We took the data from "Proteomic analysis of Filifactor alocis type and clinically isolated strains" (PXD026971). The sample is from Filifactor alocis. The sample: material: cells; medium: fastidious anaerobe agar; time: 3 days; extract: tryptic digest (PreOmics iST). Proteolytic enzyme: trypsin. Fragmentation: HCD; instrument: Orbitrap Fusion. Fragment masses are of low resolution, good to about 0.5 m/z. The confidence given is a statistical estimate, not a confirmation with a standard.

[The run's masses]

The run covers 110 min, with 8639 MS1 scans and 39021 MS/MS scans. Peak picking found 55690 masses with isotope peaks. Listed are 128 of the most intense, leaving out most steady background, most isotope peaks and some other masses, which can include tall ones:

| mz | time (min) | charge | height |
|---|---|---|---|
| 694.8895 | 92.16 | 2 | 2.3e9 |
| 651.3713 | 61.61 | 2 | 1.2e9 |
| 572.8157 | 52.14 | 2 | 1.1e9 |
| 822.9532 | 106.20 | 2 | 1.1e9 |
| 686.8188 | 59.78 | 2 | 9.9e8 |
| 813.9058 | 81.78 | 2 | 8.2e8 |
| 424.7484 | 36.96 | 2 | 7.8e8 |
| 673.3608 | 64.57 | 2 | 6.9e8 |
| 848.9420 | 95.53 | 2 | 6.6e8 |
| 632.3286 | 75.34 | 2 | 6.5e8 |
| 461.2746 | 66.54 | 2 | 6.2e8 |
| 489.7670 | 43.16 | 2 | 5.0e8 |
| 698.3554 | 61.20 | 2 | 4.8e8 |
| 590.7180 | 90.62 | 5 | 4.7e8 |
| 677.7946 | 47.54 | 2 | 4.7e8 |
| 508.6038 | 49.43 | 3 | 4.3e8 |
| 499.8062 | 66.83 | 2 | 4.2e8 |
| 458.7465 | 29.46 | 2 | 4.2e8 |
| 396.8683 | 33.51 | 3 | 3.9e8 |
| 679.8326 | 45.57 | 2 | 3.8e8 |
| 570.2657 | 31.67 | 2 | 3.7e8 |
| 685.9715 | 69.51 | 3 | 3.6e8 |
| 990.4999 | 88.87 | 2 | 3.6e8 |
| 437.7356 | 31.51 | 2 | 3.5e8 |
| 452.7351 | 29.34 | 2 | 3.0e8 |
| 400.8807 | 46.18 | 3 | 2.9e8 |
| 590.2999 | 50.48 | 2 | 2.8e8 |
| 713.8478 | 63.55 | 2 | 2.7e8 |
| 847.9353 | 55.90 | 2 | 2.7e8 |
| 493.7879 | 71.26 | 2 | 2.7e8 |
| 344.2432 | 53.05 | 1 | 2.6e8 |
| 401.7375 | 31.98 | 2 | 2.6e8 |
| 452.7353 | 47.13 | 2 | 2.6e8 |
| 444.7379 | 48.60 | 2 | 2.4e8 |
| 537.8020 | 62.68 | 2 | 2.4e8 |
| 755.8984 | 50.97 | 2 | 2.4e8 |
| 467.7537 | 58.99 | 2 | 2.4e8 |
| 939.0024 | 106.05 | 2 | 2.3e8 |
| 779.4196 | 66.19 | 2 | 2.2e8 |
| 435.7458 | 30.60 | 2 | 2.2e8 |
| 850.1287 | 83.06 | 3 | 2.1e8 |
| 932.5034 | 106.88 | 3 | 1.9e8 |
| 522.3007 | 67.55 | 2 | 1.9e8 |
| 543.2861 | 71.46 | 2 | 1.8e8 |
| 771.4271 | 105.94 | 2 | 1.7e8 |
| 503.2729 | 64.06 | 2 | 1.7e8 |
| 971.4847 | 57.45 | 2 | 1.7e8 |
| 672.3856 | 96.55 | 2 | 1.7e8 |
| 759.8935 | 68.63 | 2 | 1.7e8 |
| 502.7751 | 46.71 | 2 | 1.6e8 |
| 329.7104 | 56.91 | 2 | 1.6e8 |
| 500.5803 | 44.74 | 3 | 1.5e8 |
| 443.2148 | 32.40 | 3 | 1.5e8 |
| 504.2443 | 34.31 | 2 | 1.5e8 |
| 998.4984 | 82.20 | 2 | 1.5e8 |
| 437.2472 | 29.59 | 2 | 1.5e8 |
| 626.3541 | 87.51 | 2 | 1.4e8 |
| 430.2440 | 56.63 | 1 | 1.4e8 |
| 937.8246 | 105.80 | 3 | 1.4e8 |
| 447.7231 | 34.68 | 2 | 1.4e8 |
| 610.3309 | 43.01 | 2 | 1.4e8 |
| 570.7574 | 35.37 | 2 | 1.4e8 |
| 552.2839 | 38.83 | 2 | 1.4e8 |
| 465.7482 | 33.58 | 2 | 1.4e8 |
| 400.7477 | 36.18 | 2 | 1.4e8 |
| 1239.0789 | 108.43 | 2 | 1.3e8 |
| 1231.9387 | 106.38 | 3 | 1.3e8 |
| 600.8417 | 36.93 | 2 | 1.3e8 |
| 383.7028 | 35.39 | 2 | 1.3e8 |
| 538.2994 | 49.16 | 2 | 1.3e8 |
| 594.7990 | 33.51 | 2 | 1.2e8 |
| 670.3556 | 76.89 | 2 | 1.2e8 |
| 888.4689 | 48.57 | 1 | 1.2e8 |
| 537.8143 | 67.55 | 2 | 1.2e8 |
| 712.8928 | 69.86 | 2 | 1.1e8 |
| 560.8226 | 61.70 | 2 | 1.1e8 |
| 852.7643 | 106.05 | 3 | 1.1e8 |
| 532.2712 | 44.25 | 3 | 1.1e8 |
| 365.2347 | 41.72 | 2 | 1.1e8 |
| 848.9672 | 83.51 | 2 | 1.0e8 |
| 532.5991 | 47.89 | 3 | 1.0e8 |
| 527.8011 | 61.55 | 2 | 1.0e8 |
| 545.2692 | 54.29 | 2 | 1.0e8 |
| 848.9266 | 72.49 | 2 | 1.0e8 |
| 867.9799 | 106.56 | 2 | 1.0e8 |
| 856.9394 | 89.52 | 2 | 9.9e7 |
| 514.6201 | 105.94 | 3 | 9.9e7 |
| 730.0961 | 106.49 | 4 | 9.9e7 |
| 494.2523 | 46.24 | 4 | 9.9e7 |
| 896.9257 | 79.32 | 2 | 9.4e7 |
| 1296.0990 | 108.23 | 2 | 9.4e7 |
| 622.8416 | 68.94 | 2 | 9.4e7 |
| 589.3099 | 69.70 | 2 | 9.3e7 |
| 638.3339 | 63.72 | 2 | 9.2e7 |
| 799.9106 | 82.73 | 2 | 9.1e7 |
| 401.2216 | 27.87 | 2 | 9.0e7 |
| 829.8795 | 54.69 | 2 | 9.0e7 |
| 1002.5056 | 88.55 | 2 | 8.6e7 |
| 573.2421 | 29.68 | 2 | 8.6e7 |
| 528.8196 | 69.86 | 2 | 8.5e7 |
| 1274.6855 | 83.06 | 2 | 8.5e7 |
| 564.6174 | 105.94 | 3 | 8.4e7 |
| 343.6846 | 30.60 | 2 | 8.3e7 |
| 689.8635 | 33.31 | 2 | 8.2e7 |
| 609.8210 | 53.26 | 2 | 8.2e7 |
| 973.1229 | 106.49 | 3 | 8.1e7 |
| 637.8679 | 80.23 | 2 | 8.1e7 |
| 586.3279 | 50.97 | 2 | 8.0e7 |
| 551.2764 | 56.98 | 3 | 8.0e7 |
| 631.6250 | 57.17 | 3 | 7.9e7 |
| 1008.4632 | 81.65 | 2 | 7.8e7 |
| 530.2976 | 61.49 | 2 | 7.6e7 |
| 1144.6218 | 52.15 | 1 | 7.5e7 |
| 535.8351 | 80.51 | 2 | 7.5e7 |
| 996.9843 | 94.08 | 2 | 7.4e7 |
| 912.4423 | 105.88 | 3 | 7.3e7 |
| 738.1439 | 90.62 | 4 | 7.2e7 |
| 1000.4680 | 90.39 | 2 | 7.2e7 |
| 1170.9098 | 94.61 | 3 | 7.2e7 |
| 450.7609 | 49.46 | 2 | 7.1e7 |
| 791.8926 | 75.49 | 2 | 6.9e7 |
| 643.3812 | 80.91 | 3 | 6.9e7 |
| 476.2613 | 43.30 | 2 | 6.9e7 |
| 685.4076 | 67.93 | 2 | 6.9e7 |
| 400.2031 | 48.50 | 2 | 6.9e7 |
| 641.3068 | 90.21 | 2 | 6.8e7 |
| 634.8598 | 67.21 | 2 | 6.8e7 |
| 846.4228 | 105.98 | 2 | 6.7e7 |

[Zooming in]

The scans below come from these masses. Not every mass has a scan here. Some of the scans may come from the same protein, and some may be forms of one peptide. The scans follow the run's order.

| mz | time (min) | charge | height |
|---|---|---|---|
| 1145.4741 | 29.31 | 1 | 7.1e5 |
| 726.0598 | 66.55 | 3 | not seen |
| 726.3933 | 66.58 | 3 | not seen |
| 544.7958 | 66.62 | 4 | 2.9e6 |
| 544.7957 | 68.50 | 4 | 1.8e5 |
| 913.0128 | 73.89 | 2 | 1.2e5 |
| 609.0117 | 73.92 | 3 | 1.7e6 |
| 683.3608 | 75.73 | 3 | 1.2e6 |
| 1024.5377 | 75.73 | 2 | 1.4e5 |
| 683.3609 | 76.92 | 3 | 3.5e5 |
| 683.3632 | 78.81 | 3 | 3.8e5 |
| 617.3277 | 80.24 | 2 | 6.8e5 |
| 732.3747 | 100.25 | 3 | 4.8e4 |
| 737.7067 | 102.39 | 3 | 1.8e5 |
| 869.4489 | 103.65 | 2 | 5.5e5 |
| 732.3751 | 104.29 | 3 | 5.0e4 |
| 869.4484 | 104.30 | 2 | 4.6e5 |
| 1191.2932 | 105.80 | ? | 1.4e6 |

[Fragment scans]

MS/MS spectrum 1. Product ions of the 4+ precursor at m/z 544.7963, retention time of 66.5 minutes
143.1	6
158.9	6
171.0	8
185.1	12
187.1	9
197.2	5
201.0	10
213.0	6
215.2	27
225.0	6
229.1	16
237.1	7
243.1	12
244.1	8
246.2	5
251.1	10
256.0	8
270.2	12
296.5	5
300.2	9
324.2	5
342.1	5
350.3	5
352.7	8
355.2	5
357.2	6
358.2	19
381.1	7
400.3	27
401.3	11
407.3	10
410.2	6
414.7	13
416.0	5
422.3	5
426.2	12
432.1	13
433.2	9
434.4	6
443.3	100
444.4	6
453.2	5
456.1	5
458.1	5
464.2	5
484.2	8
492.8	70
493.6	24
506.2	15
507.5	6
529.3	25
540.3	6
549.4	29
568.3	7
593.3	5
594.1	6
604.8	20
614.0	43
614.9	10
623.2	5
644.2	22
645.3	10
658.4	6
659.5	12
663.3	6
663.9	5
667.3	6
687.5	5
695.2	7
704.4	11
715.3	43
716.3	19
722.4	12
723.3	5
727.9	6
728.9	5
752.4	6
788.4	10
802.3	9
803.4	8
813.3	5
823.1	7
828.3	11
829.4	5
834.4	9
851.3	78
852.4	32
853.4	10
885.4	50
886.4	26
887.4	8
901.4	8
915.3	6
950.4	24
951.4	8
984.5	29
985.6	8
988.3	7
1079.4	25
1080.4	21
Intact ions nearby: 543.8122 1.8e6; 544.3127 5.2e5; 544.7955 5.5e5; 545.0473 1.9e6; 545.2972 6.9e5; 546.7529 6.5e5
Possible sequences: {"GVLHVSEEVEIVGLADEPRK": "confident, 99%"}
Marked peaks: {"400.3": "y3", "529.3": "y4", "644.2": "y5", "715.3": "y6", "358.2": "y6 2+", "828.3": "y7", "414.7": "y7 2+", "885.4": "y8", "443.3": "y8 2+", "984.5": "y9", "492.8": "y9 2+", "549.4": "y10 2+", "614.0": "y11 2+", "663.3": "y12 2+", "727.9": "y13 2+", "270.2": "b3", "407.3": "b4", "506.2": "b5", "593.3": "b6", "851.3": "b8", "426.2": "b8 2+", "950.4": "b9", "704.4": "b7-H2O", "722.4": "b14-H2O 2+ or b7", "645.3": "y5 M+1", "716.3": "y6 M+1", "829.4": "y7 M+1", "852.4": "b8 M+1", "886.4": "y8 M+1", "951.4": "b9 M+1", "985.6": "y9 M+1"}

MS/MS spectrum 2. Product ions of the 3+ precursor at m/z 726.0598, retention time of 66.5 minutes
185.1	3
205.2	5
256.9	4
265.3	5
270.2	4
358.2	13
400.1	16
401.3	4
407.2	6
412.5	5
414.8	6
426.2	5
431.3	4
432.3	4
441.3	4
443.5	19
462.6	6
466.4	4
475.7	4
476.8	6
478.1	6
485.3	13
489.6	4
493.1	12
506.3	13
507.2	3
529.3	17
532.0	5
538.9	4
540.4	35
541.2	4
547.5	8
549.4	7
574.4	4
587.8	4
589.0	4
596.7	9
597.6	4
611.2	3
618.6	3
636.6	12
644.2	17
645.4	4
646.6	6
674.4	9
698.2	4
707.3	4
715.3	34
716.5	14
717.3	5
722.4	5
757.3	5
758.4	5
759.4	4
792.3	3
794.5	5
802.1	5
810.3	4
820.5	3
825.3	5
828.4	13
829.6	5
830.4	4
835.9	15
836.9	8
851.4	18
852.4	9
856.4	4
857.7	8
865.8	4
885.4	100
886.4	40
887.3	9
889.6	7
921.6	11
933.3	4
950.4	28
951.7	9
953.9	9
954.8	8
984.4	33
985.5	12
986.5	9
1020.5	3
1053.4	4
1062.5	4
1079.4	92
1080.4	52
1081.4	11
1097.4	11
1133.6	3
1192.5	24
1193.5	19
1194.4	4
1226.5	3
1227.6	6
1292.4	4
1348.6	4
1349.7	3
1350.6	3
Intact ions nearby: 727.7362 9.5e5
Same neutral mass as scan 1, in a different charge state and at about the same time. Shared peaks include that scan's y4, y5, y6, y6 2+, y7, y8, y9 and y10 2+.
Possible sequences: {"GVLHVSEEVEIVGLADEPRK": "confident, 99%"}
Marked peaks: {"400.1": "y3", "529.3": "y4", "644.2": "y5", "715.3": "y6", "358.2": "y6 2+", "828.4": "y7", "885.4": "y8", "984.4": "y9", "1097.4": "y10", "549.4": "y10 2+", "1226.5": "y11", "792.3": "y14 2+", "835.9": "y15 2+", "953.9": "y17 2+", "636.6": "y17 3+", "270.2": "b3", "407.2": "b4", "506.3": "b5", "851.4": "b8", "950.4": "b9", "475.7": "b9 2+", "1079.4": "b10", "540.4": "b10 2+", "1192.5": "b11", "596.7": "b11 2+", "1348.6": "b13", "698.2": "y6-NH3", "810.3": "y7-H2O", "401.3": "y3 M+1", "507.2": "b5 M+1", "645.4": "y5 M+1", "716.5": "y6 M+1", "829.6": "y7 M+1", "852.4": "b8 M+1", "886.4": "y8 M+1", "985.5": "y9 M+1", "1080.4": "b10 M+1", "1193.5": "b11 M+1", "1349.7": "b13 M+1"}

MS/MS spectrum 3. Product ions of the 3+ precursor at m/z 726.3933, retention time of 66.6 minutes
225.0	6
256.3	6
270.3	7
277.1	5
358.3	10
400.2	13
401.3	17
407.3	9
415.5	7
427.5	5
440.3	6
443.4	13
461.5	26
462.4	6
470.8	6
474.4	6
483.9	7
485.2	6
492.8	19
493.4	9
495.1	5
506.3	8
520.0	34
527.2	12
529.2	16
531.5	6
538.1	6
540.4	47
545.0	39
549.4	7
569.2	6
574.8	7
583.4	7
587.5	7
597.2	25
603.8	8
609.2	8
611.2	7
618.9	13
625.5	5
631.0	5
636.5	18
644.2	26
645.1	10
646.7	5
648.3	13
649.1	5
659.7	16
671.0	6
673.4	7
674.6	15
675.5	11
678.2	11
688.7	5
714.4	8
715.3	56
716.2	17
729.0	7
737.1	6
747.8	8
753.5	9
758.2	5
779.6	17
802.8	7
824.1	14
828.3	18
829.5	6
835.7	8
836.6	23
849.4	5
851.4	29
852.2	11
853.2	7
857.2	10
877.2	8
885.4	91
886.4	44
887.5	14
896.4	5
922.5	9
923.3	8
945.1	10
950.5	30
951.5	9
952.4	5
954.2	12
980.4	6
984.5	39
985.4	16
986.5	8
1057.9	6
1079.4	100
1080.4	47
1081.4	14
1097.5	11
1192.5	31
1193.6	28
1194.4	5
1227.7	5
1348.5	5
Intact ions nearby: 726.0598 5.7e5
Possible sequences: {"GVLHVSEEVEIVGLADEPRK selected as M+1": "confident, 99%"}
Marked peaks: {"400.2": "y3", "529.2": "y4", "644.2": "y5", "715.3": "y6", "358.3": "y6 2+", "828.3": "y7", "885.4": "y8", "443.4": "y8 2+", "984.5": "y9", "492.8": "y9 2+", "1097.5": "y10", "549.4": "y10 2+", "954.2": "y17 2+", "636.5": "y17 3+", "407.3": "b4", "506.3": "b5", "851.4": "b8", "950.5": "b9", "1079.4": "b10", "540.4": "b10 2+", "1192.5": "b11", "597.2": "b11 2+", "1348.5": "b13", "945.1": "y17-H2O 2+", "645.1": "y5 M+1", "716.2": "y6 M+1", "829.5": "y7 M+1", "852.2": "b8 M+1", "886.4": "y8 M+1", "951.5": "b9 M+1", "985.4": "y9 M+1", "1080.4": "b10 M+1", "1193.6": "b11 M+1"}

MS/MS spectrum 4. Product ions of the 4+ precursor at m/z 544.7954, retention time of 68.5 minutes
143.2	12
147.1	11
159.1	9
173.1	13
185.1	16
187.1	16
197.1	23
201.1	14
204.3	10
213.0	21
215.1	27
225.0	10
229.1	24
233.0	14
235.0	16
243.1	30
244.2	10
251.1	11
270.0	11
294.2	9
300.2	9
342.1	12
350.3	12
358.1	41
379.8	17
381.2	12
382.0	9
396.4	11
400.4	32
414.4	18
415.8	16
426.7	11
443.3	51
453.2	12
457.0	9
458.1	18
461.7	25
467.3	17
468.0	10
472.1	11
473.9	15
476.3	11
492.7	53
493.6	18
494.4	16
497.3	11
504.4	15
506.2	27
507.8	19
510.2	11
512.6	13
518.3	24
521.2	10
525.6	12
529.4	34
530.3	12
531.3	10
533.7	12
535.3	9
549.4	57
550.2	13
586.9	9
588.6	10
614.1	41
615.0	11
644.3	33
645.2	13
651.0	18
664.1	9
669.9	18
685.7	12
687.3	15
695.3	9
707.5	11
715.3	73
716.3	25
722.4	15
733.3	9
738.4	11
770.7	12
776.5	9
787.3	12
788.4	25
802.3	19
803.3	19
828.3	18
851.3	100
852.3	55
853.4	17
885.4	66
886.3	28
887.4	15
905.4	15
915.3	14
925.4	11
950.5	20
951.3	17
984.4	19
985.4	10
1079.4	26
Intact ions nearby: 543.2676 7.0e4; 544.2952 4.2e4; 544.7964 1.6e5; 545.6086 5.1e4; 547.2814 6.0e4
The same precursor as scan 1, but 2 min later. Shared peaks include that scan's y6 2+, y7, y8, y8 2+, y9, y9 2+, y10 2+ and y11 2+.
Possible sequences: {"GVLHVSEEVEIVGLADEPRK": "confident, 99%"}
Marked peaks: {"147.1": "y1", "400.4": "y3", "529.4": "y4", "644.3": "y5", "715.3": "y6", "358.1": "y6 2+", "828.3": "y7", "885.4": "y8", "443.3": "y8 2+", "984.4": "y9", "492.7": "y9 2+", "549.4": "y10 2+", "614.1": "y11 2+", "506.2": "b5", "851.3": "b8", "950.5": "b9", "1079.4": "b10", "530.3": "y4 M+1", "645.2": "y5 M+1", "716.3": "y6 M+1", "852.3": "b8 M+1", "886.3": "y8 M+1", "985.4": "y9 M+1"}

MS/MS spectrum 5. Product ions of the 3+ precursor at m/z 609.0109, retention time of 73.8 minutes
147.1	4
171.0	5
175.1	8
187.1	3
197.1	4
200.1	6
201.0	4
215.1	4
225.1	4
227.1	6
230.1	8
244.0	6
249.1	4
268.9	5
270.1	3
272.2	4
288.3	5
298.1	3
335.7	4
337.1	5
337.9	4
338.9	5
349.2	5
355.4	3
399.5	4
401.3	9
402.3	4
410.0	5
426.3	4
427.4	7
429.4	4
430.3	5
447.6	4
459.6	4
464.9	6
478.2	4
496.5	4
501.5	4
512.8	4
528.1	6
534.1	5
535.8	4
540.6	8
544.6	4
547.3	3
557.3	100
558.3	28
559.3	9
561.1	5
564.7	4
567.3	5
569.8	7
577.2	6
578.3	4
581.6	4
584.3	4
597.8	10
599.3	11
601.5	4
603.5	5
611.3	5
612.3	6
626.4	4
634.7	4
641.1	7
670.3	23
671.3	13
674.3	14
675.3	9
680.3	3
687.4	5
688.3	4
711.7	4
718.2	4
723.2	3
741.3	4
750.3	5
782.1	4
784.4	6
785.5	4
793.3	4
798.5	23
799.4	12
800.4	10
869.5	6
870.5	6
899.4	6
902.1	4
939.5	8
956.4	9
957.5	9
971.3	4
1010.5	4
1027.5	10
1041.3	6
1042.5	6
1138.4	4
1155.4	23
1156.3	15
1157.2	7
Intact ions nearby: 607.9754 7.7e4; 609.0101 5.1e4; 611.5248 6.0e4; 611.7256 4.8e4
Possible sequences: {"KLLDEAQAGDNIGVLLR": "confident, 99%"}
Marked peaks: {"175.1": "y1", "401.3": "y3", "557.3": "y5", "784.4": "y7", "899.4": "y8", "956.4": "y9", "1027.5": "y10", "599.3": "b5", "798.5": "b7", "869.5": "b8", "1155.4": "b11", "634.7": "b12 2+", "225.1": "b2-NH3", "670.3": "y6 or b6", "558.3": "y5 M+1", "799.4": "b7 M+1", "1156.3": "b11 M+1"}

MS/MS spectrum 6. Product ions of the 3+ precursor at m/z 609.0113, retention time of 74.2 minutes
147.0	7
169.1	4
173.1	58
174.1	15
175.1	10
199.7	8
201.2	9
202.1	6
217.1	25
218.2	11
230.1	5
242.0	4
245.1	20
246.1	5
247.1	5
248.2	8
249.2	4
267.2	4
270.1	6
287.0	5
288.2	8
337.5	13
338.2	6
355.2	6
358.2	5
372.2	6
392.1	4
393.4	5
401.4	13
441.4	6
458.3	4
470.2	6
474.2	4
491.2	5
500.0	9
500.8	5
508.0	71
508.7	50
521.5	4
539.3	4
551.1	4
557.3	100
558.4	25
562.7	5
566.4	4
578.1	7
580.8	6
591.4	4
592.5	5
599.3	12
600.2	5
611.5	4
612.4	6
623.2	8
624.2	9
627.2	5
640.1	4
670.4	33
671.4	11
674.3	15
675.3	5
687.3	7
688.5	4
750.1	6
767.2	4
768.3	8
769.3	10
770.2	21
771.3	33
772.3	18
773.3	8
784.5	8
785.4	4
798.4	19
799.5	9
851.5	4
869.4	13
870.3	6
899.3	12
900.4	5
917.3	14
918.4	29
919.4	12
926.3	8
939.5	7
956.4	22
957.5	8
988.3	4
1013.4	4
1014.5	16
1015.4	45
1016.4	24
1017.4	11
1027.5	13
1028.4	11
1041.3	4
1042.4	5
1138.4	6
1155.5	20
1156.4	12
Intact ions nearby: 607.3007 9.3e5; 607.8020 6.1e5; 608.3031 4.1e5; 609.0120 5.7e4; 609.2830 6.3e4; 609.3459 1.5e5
Same precursor as scan 5 and at about the same time. The peaks in common include that scan's b7, b8, y1, y3, y5, y8, y9 and y10.
Possible sequences: {"KLLDEAQAGDNIGVLLR": "confident, 99%"}
Marked peaks: {"175.1": "y1", "288.2": "y2", "401.4": "y3", "201.2": "y3 2+", "557.3": "y5", "670.4": "y6", "899.3": "y8", "956.4": "y9", "1027.5": "y10", "242.0": "b2", "355.2": "b3", "599.3": "b5", "798.4": "b7", "869.4": "b8", "769.3": "b15 2+", "539.3": "y5-H2O", "338.2": "b3-NH3", "1155.5": "b11 or y11", "558.4": "y5 M+1", "600.2": "b5 M+1", "671.4": "y6 M+1", "799.5": "b7 M+1", "870.3": "b8 M+1", "900.4": "y8 M+1", "957.5": "y9 M+1"}

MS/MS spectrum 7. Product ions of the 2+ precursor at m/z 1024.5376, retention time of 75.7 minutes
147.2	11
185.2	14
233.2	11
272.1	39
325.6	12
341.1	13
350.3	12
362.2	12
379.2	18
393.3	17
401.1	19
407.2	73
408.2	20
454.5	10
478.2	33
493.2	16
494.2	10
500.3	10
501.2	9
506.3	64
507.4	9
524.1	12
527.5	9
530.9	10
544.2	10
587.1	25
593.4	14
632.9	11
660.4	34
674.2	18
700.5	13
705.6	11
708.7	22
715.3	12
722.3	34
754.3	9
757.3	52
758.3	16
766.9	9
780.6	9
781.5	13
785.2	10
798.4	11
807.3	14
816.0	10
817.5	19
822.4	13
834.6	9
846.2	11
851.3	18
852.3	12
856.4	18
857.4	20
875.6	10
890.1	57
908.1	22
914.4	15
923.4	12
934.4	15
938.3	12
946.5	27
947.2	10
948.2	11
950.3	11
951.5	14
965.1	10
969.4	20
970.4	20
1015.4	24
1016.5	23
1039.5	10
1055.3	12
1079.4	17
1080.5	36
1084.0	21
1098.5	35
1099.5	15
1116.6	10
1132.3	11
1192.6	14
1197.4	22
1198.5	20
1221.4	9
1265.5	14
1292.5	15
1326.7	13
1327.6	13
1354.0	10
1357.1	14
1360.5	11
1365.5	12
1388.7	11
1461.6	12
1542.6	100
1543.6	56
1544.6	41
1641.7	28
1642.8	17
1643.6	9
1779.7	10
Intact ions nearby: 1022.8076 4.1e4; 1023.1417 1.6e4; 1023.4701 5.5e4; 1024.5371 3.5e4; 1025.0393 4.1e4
Relative to scan 4, the neutral mass is about 128.09 Da lighter. Shared peaks include that scan's b5, b8, b9 and b10. Shifted by that mass: that scan's y3 to 272.1 (y2 here), y4 to 401.1 (y3 here), y6 to 587.1 (y5 here), y7 to 700.5 (y6 here), y8 to 757.3 (y7 here).
Possible sequences: {"GVLHVSEEVEIVGLADEPR": "confident, 99%"}
Marked peaks: {"272.1": "y2", "401.1": "y3", "587.1": "y5", "700.5": "y6", "757.3": "y7", "856.4": "y8", "969.4": "y9", "1098.5": "y10", "1197.4": "y11", "1326.7": "y12", "1542.6": "y14", "1641.7": "y15", "890.1": "y16 2+", "946.5": "y17 2+", "407.2": "b4", "506.3": "b5", "593.4": "b6", "722.3": "b7", "851.3": "b8", "950.3": "b9", "1079.4": "b10", "1192.6": "b11", "1461.6": "b14", "379.2": "a4", "478.2": "a5", "1015.4": "p-H2O 2+", "408.2": "b4 M+1", "507.4": "b5 M+1", "758.3": "y7 M+1", "852.3": "b8 M+1", "1099.5": "y10 M+1", "1198.5": "y11 M+1", "1327.6": "y12 M+1", "1543.6": "y14 M+1", "1642.8": "y15 M+1"}

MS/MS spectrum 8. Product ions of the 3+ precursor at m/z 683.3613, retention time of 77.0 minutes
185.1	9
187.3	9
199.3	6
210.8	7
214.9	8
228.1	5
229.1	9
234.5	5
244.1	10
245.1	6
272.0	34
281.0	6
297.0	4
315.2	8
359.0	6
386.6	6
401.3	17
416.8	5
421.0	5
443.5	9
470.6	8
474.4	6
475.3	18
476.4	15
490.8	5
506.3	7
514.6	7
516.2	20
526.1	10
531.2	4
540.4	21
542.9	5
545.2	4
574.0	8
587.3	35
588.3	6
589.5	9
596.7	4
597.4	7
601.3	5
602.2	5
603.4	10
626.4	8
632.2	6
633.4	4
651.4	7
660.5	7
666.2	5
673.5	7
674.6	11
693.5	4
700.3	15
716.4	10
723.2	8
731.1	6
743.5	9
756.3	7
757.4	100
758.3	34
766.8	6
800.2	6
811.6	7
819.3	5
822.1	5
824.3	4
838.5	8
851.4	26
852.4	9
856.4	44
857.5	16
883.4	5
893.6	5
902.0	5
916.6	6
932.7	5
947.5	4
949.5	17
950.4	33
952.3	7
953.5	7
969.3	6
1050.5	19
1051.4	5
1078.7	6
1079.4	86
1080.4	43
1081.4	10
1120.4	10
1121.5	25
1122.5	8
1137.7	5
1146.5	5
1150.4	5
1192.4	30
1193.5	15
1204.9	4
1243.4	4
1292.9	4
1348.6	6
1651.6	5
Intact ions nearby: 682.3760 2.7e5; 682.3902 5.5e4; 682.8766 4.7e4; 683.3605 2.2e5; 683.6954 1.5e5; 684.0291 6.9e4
Same neutral mass as scan 7, at another charge. Shared peaks include scan 7's b11, y2, y3, y5, y6, y7, y8 and y9.
Possible sequences: {"GVLHVSEEVEIVGLADEPR": "confident, 99%"}
Marked peaks: {"272.0": "y2", "401.3": "y3", "516.2": "y4", "587.3": "y5", "700.3": "y6", "757.4": "y7", "856.4": "y8", "969.3": "y9", "506.3": "b5", "851.4": "b8", "950.4": "b9", "1079.4": "b10", "540.4": "b10 2+", "1192.4": "b11", "596.7": "b11 2+", "1348.6": "b13", "674.6": "b13 2+", "766.8": "b15 2+", "588.3": "y5 M+1", "758.3": "y7 M+1", "852.4": "b8 M+1", "857.5": "y8 M+1", "1080.4": "b10 M+1", "1193.5": "b11 M+1"}

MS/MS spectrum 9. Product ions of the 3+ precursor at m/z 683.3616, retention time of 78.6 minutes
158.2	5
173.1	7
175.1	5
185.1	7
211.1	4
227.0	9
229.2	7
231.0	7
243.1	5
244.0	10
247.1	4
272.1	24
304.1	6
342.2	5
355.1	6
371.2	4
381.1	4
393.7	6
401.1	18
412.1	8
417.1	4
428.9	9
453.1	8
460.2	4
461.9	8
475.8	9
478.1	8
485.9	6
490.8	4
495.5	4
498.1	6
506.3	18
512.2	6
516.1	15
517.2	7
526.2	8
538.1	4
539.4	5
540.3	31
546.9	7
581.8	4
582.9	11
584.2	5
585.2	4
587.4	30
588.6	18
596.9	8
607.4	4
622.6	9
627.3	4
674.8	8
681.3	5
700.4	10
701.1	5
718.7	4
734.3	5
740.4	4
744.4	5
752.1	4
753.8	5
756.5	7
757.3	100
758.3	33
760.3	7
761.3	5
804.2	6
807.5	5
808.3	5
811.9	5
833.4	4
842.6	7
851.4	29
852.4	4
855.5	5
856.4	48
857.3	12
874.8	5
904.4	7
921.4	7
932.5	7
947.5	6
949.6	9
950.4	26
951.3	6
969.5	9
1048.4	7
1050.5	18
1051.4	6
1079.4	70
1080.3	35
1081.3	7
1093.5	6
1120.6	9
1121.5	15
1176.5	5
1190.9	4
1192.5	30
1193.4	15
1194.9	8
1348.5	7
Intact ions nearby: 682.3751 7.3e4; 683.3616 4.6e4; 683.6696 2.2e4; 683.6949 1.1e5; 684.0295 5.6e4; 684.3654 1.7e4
Same precursor as scan 8, but 2 min later. Recurring here: scan 8's y2, y3, y4, y5, y6, y7, y8 and y9.
Possible sequences: {"GVLHVSEEVEIVGLADEPR": "confident, 99%"}
Marked peaks: {"175.1": "y1", "272.1": "y2", "401.1": "y3", "516.1": "y4", "587.4": "y5", "700.4": "y6", "757.3": "y7", "856.4": "y8", "428.9": "y8 2+", "969.5": "y9", "506.3": "b5", "851.4": "b8", "950.4": "b9", "475.8": "b9 2+", "1079.4": "b10", "540.3": "b10 2+", "1192.5": "b11", "596.9": "b11 2+", "1348.5": "b13", "674.8": "b13 2+", "498.1": "y4-H2O", "833.4": "b8-H2O", "517.2": "y4 M+1", "758.3": "y7 M+1", "852.4": "b8 M+1", "857.3": "y8 M+1", "951.3": "b9 M+1", "1080.3": "b10 M+1", "1193.4": "b11 M+1"}

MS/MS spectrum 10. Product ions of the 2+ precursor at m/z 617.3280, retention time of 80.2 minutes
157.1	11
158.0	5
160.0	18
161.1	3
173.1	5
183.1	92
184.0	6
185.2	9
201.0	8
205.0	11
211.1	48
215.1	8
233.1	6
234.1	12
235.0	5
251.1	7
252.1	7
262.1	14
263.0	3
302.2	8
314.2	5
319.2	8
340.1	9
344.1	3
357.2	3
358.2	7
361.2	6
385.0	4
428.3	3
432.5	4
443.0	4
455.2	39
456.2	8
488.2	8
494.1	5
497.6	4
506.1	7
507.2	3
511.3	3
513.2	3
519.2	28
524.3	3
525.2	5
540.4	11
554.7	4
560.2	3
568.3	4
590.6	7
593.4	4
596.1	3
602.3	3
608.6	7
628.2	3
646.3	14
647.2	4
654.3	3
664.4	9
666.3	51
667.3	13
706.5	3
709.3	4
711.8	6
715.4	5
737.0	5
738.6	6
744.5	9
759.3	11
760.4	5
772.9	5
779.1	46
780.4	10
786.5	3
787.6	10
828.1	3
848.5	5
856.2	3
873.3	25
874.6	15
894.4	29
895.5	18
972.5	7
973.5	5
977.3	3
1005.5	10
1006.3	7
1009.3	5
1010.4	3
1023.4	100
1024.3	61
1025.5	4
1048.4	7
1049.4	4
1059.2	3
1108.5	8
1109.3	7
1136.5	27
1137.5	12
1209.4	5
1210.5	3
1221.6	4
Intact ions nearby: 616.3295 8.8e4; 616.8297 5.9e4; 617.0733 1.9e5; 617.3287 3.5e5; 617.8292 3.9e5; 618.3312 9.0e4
Possible sequences: {"PIEDIFSISGR": "confident, 99%"}
Marked peaks: {"319.2": "y3", "519.2": "y5", "666.3": "y6", "894.4": "y8", "1023.4": "y9", "1136.5": "y10", "211.1": "b2", "340.1": "b3", "455.2": "b4", "568.3": "b5", "715.4": "b6", "157.1": "y1-H2O", "215.1": "y2-NH3", "302.2": "y3-NH3", "1005.5": "y9-H2O", "183.1": "a2", "456.2": "b4 M+1", "667.3": "y6 M+1", "895.5": "y8 M+1", "1024.3": "y9 M+1", "1137.5": "y10 M+1"}

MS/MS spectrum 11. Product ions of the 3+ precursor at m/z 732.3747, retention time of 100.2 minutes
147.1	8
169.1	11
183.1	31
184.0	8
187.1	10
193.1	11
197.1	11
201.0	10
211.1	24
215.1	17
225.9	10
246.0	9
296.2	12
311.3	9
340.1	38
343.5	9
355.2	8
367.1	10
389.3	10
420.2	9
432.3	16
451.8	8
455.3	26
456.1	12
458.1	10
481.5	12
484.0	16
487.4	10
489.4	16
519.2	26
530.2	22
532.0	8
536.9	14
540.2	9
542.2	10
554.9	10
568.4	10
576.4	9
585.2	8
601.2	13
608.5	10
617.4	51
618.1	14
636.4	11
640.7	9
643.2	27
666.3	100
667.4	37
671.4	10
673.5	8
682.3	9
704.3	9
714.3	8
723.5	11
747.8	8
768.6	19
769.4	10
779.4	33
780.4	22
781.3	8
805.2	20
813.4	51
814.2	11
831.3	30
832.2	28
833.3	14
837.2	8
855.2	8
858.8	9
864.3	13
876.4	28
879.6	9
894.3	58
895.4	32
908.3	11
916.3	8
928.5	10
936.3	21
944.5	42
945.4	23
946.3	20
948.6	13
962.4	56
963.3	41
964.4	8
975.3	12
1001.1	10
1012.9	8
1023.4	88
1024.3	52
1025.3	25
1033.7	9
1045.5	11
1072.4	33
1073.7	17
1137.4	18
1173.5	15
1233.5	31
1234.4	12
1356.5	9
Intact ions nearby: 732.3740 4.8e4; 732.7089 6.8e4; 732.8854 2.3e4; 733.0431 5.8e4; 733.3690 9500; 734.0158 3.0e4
Compared with scan 10, the neutral mass is about 961.46 Da heavier. Recurring here: that scan's y5, y6, y8 and y9.
Possible sequences: {"ETDKPFLMPIEDIFSISGR": "confident, 99%"}
Marked peaks: {"432.3": "y4", "519.2": "y5", "666.3": "y6", "779.4": "y7", "894.3": "y8", "1023.4": "y9", "1233.5": "y11", "617.4": "y11 2+", "1033.7": "y18 2+", "831.3": "b7", "962.4": "b8", "530.2": "b9 2+", "215.1": "y2-NH3", "813.4": "y14 2+ or b7-H2O", "667.4": "y6 M+1", "895.4": "y8 M+1", "963.3": "b8 M+1", "1024.3": "y9 M+1", "1234.4": "y11 M+1"}

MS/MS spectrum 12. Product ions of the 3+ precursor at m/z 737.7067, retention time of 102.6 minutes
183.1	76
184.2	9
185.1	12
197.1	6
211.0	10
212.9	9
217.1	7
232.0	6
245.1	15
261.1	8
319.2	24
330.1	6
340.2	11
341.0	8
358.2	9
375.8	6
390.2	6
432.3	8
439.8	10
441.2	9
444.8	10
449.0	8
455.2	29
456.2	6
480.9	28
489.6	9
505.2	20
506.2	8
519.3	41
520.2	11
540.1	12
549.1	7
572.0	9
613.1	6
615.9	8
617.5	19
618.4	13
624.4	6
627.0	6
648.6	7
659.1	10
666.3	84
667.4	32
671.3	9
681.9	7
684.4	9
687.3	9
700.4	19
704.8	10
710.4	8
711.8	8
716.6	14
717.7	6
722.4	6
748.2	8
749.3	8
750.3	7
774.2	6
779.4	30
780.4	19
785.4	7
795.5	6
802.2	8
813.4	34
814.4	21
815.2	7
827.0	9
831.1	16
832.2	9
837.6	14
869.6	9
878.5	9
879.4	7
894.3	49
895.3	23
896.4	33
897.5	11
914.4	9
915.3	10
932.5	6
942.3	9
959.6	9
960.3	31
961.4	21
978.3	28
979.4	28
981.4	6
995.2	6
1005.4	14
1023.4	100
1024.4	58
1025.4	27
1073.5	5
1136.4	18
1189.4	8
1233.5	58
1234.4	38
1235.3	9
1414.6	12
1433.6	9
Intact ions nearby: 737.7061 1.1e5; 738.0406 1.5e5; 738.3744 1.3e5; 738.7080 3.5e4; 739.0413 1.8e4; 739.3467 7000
Compared with scan 11, the neutral mass is about 16.00 Da heavier. Shared peaks include scan 11's y4, y5, y6, y7, y8, y9, y11 and y11 2+. Shifted by that mass: that scan's b8 to 978.3.
Possible sequences: {"ETDKPFLM(ox)PIEDIFSISGR": "confident, 99%"}
Marked peaks: {"232.0": "y2", "319.2": "y3", "432.3": "y4", "519.3": "y5", "666.3": "y6", "779.4": "y7", "390.2": "y7 2+", "894.3": "y8", "1023.4": "y9", "1136.4": "y10", "1233.5": "y11", "617.5": "y11 2+", "869.6": "y15 2+", "978.3": "b8", "489.6": "b8 2+", "659.1": "b11 2+", "681.9": "y12-H2O 2+", "813.4": "b7-H2O", "960.3": "b8-H2O", "1414.6": "b12-H2O", "981.4": "b17-H2O 2+", "520.2": "y5 M+1", "667.4": "y6 M+1", "780.4": "y7 M+1", "814.4": "b7-H2O M+1", "895.3": "y8 M+1", "961.4": "b8-H2O M+1", "1024.4": "y9 M+1", "1234.4": "y11 M+1"}

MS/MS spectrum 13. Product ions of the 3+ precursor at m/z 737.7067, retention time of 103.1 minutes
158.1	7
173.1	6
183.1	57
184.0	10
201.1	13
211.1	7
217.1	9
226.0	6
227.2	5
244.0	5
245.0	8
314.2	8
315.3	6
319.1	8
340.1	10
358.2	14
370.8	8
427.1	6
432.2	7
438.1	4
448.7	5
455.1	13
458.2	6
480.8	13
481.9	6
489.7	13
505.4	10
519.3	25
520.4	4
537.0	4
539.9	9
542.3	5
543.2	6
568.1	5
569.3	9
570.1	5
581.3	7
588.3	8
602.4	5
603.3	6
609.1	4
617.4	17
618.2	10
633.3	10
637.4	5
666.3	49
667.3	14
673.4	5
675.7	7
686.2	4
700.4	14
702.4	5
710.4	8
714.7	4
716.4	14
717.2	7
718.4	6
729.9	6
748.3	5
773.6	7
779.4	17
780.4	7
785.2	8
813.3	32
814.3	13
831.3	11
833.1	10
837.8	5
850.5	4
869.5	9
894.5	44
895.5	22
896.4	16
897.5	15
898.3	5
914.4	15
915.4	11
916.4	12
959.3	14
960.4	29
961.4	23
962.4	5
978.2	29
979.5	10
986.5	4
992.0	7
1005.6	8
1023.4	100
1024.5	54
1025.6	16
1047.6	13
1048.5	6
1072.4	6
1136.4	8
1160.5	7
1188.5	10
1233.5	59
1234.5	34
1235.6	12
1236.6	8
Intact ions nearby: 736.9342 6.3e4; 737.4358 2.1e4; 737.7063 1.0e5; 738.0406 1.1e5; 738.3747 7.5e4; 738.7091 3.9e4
The same precursor as scan 12 and at about the same time. Shared peaks include scan 12's y6, y7, y8, y9, y10, y11, y11 2+ and y15 2+.
Possible sequences: {"ETDKPFLM(ox)PIEDIFSISGR": "confident, 98%"}
Marked peaks: {"319.1": "y3", "432.2": "y4", "519.3": "y5", "666.3": "y6", "779.4": "y7", "894.5": "y8", "1023.4": "y9", "1136.4": "y10", "569.3": "y10 2+", "1233.5": "y11", "617.4": "y11 2+", "869.5": "y15 2+", "831.3": "b7", "489.7": "b8 2+", "1188.5": "b10", "700.4": "b6-H2O", "813.3": "b7-H2O", "960.4": "b8-H2O", "520.4": "y5 M+1", "667.3": "y6 M+1", "780.4": "y7 M+1", "814.3": "b7-H2O M+1", "895.5": "y8 M+1", "1024.5": "y9 M+1", "1234.5": "y11 M+1"}

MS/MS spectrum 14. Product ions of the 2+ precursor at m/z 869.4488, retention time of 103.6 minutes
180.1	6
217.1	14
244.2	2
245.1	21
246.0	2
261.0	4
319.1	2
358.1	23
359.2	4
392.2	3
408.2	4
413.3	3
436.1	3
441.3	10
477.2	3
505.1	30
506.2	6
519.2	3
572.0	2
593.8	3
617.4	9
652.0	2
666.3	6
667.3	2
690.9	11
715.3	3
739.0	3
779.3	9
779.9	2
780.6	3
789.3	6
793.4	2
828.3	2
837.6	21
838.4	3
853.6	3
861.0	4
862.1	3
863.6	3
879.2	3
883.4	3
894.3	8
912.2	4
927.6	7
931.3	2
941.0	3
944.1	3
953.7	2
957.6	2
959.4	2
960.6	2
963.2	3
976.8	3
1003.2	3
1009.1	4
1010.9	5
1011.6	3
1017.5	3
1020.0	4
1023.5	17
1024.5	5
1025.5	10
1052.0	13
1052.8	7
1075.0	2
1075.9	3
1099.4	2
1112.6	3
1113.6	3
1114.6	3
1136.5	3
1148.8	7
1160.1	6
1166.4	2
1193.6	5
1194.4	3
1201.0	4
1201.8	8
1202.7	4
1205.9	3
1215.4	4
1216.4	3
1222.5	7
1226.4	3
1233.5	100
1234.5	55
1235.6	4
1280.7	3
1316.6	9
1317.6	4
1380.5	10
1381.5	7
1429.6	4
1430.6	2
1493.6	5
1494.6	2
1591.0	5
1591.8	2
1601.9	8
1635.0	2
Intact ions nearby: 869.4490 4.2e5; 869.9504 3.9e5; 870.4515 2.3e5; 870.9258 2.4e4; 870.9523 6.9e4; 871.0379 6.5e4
Relative to scan 12, this peptide measures about 473.22 Da lighter. Recurring here: scan 12's y5, y6, y7, y8, y9, y10, y11 and y11 2+. Moved by the same mass: scan 12's b8 to 505.1 (b4 here).
Possible sequences: {"PFLM(ox)PIEDIFSISGR": "confident, 99%"}
Marked peaks: {"319.1": "y3", "519.2": "y5", "666.3": "y6", "779.3": "y7", "894.3": "y8", "1023.5": "y9", "1136.5": "y10", "1233.5": "y11", "617.4": "y11 2+", "1380.5": "y12", "690.9": "y12 2+", "1493.6": "y13", "245.1": "b2", "358.1": "b3", "505.1": "b4", "715.3": "b6", "959.4": "b8", "217.1": "a2", "477.2": "a4", "359.2": "b3 M+1", "506.2": "b4 M+1", "667.3": "y6 M+1", "1024.5": "y9 M+1", "1234.5": "y11 M+1", "1381.5": "y12 M+1", "1494.6": "y13 M+1"}

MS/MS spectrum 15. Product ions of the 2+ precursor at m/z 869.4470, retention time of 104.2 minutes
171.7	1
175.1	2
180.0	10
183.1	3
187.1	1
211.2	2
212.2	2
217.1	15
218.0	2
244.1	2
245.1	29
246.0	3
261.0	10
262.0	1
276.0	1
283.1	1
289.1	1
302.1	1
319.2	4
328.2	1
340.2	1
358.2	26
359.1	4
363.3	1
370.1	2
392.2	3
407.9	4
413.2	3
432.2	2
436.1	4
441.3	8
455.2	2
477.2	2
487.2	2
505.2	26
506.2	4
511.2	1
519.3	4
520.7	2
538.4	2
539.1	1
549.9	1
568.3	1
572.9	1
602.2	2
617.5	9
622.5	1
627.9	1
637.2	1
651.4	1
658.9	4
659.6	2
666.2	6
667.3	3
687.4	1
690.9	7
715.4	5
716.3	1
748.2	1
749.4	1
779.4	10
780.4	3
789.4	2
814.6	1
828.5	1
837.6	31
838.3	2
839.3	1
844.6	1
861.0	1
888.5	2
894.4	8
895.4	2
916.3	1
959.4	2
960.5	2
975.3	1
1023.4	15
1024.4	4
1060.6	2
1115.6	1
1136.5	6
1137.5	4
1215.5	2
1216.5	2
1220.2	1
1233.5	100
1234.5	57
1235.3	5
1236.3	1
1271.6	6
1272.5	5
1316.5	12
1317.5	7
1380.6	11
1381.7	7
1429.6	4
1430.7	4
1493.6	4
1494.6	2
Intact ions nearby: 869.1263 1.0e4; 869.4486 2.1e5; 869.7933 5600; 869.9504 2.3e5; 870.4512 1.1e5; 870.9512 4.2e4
The same precursor as scan 14. The peaks in common include scan 14's y8, y9, y10, y11, y11 2+, y12, y12 2+ and y13.
Possible sequences: {"PFLM(ox)PIEDIFSISGR": "confident, 99%"}
Marked peaks: {"319.2": "y3", "519.3": "y5", "666.2": "y6", "779.4": "y7", "894.4": "y8", "1023.4": "y9", "1136.5": "y10", "1233.5": "y11", "617.5": "y11 2+", "1380.6": "y12", "690.9": "y12 2+", "1493.6": "y13", "245.1": "b2", "358.2": "b3", "505.2": "b4", "715.4": "b6", "959.4": "b8", "1215.5": "y11-H2O", "217.1": "a2", "477.2": "a4", "359.1": "b3 M+1", "506.2": "b4 M+1", "667.3": "y6 M+1", "716.3": "b6 M+1", "780.4": "y7 M+1", "895.4": "y8 M+1", "1024.4": "y9 M+1", "1137.5": "y10 M+1", "1216.5": "y11-H2O M+1", "1234.5": "y11 M+1", "1381.7": "y12 M+1", "1494.6": "y13 M+1"}

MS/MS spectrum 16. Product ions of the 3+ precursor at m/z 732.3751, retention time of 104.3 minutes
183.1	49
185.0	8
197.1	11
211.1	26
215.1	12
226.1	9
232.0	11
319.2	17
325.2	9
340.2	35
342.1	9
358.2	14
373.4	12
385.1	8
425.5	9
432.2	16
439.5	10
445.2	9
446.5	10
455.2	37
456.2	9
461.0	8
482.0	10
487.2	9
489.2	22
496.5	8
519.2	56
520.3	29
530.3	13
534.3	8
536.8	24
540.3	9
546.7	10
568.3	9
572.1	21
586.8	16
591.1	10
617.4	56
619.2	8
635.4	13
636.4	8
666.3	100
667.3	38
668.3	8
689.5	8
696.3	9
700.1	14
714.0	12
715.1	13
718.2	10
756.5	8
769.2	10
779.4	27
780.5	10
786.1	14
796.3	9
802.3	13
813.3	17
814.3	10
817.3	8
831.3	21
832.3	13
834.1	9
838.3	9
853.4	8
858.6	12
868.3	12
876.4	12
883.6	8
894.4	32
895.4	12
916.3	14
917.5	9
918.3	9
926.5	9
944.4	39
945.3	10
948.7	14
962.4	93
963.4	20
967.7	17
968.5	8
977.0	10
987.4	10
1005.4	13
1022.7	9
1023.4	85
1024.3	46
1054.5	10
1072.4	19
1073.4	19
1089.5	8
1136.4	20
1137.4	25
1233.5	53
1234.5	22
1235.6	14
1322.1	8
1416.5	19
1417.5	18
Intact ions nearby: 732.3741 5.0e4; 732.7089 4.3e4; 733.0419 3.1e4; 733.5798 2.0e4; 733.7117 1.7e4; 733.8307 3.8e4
Same precursor as scan 11, but 4 min later. Shared peaks include that scan's y4, y5, y6, y7, y8, y9, y11 and y11 2+.
Possible sequences: {"ETDKPFLMPIEDIFSISGR": "confident, 99%"}
Marked peaks: {"232.0": "y2", "319.2": "y3", "432.2": "y4", "519.2": "y5", "666.3": "y6", "779.4": "y7", "894.4": "y8", "1023.4": "y9", "1233.5": "y11", "617.4": "y11 2+", "718.2": "b6", "831.3": "b7", "962.4": "b8", "530.3": "b9 2+", "586.8": "b10 2+", "1416.5": "b12", "215.1": "y2-NH3", "876.4": "y8-H2O", "853.4": "y15-NH3 2+", "944.4": "b8-H2O", "756.5": "b13-H2O 2+", "813.3": "b7-H2O or y14 2+", "667.3": "y6 M+1", "780.5": "y7 M+1", "832.3": "b7 M+1", "895.4": "y8 M+1", "963.4": "b8 M+1", "1024.3": "y9 M+1", "1234.5": "y11 M+1", "1417.5": "b12 M+1"}

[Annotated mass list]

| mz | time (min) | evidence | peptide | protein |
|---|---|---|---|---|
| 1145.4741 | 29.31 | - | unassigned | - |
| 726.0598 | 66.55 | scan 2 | GVLHVSEEVEIVGLADEPRK | tuf |
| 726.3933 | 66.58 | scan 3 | GVLHVSEEVEIVGLADEPRK selected as M+1 | tuf |
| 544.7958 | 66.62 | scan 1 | GVLHVSEEVEIVGLADEPRK | tuf |
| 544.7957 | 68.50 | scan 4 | GVLHVSEEVEIVGLADEPRK | tuf |
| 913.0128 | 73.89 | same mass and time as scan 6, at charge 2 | KLLDEAQAGDNIGVLLR | tuf |
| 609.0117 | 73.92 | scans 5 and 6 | KLLDEAQAGDNIGVLLR | tuf |
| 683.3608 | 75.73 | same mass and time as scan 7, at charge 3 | GVLHVSEEVEIVGLADEPR | tuf |
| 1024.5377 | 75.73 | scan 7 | GVLHVSEEVEIVGLADEPR | tuf |
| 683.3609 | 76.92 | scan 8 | GVLHVSEEVEIVGLADEPR | tuf |
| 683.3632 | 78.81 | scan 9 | GVLHVSEEVEIVGLADEPR | tuf |
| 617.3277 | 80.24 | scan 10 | PIEDIFSISGR | tuf |
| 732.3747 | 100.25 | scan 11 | ETDKPFLMPIEDIFSISGR | tuf |
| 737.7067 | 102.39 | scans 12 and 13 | ETDKPFLM(ox)PIEDIFSISGR | tuf |
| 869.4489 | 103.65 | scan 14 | PFLM(ox)PIEDIFSISGR | tuf |
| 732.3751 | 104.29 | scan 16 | ETDKPFLMPIEDIFSISGR | tuf |
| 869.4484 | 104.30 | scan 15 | PFLM(ox)PIEDIFSISGR | tuf |
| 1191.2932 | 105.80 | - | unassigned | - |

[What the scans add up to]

- Scans 1, 2, 3, 4, 5, 6, 7, 8, 9, 10, 11, 12, 13, 14, 15 and 16: 6 peptides of Elongation factor Tu (tuf, E8RK92). These scans cover residues 208-226, 237-256 and 267-283 of its 397 residues.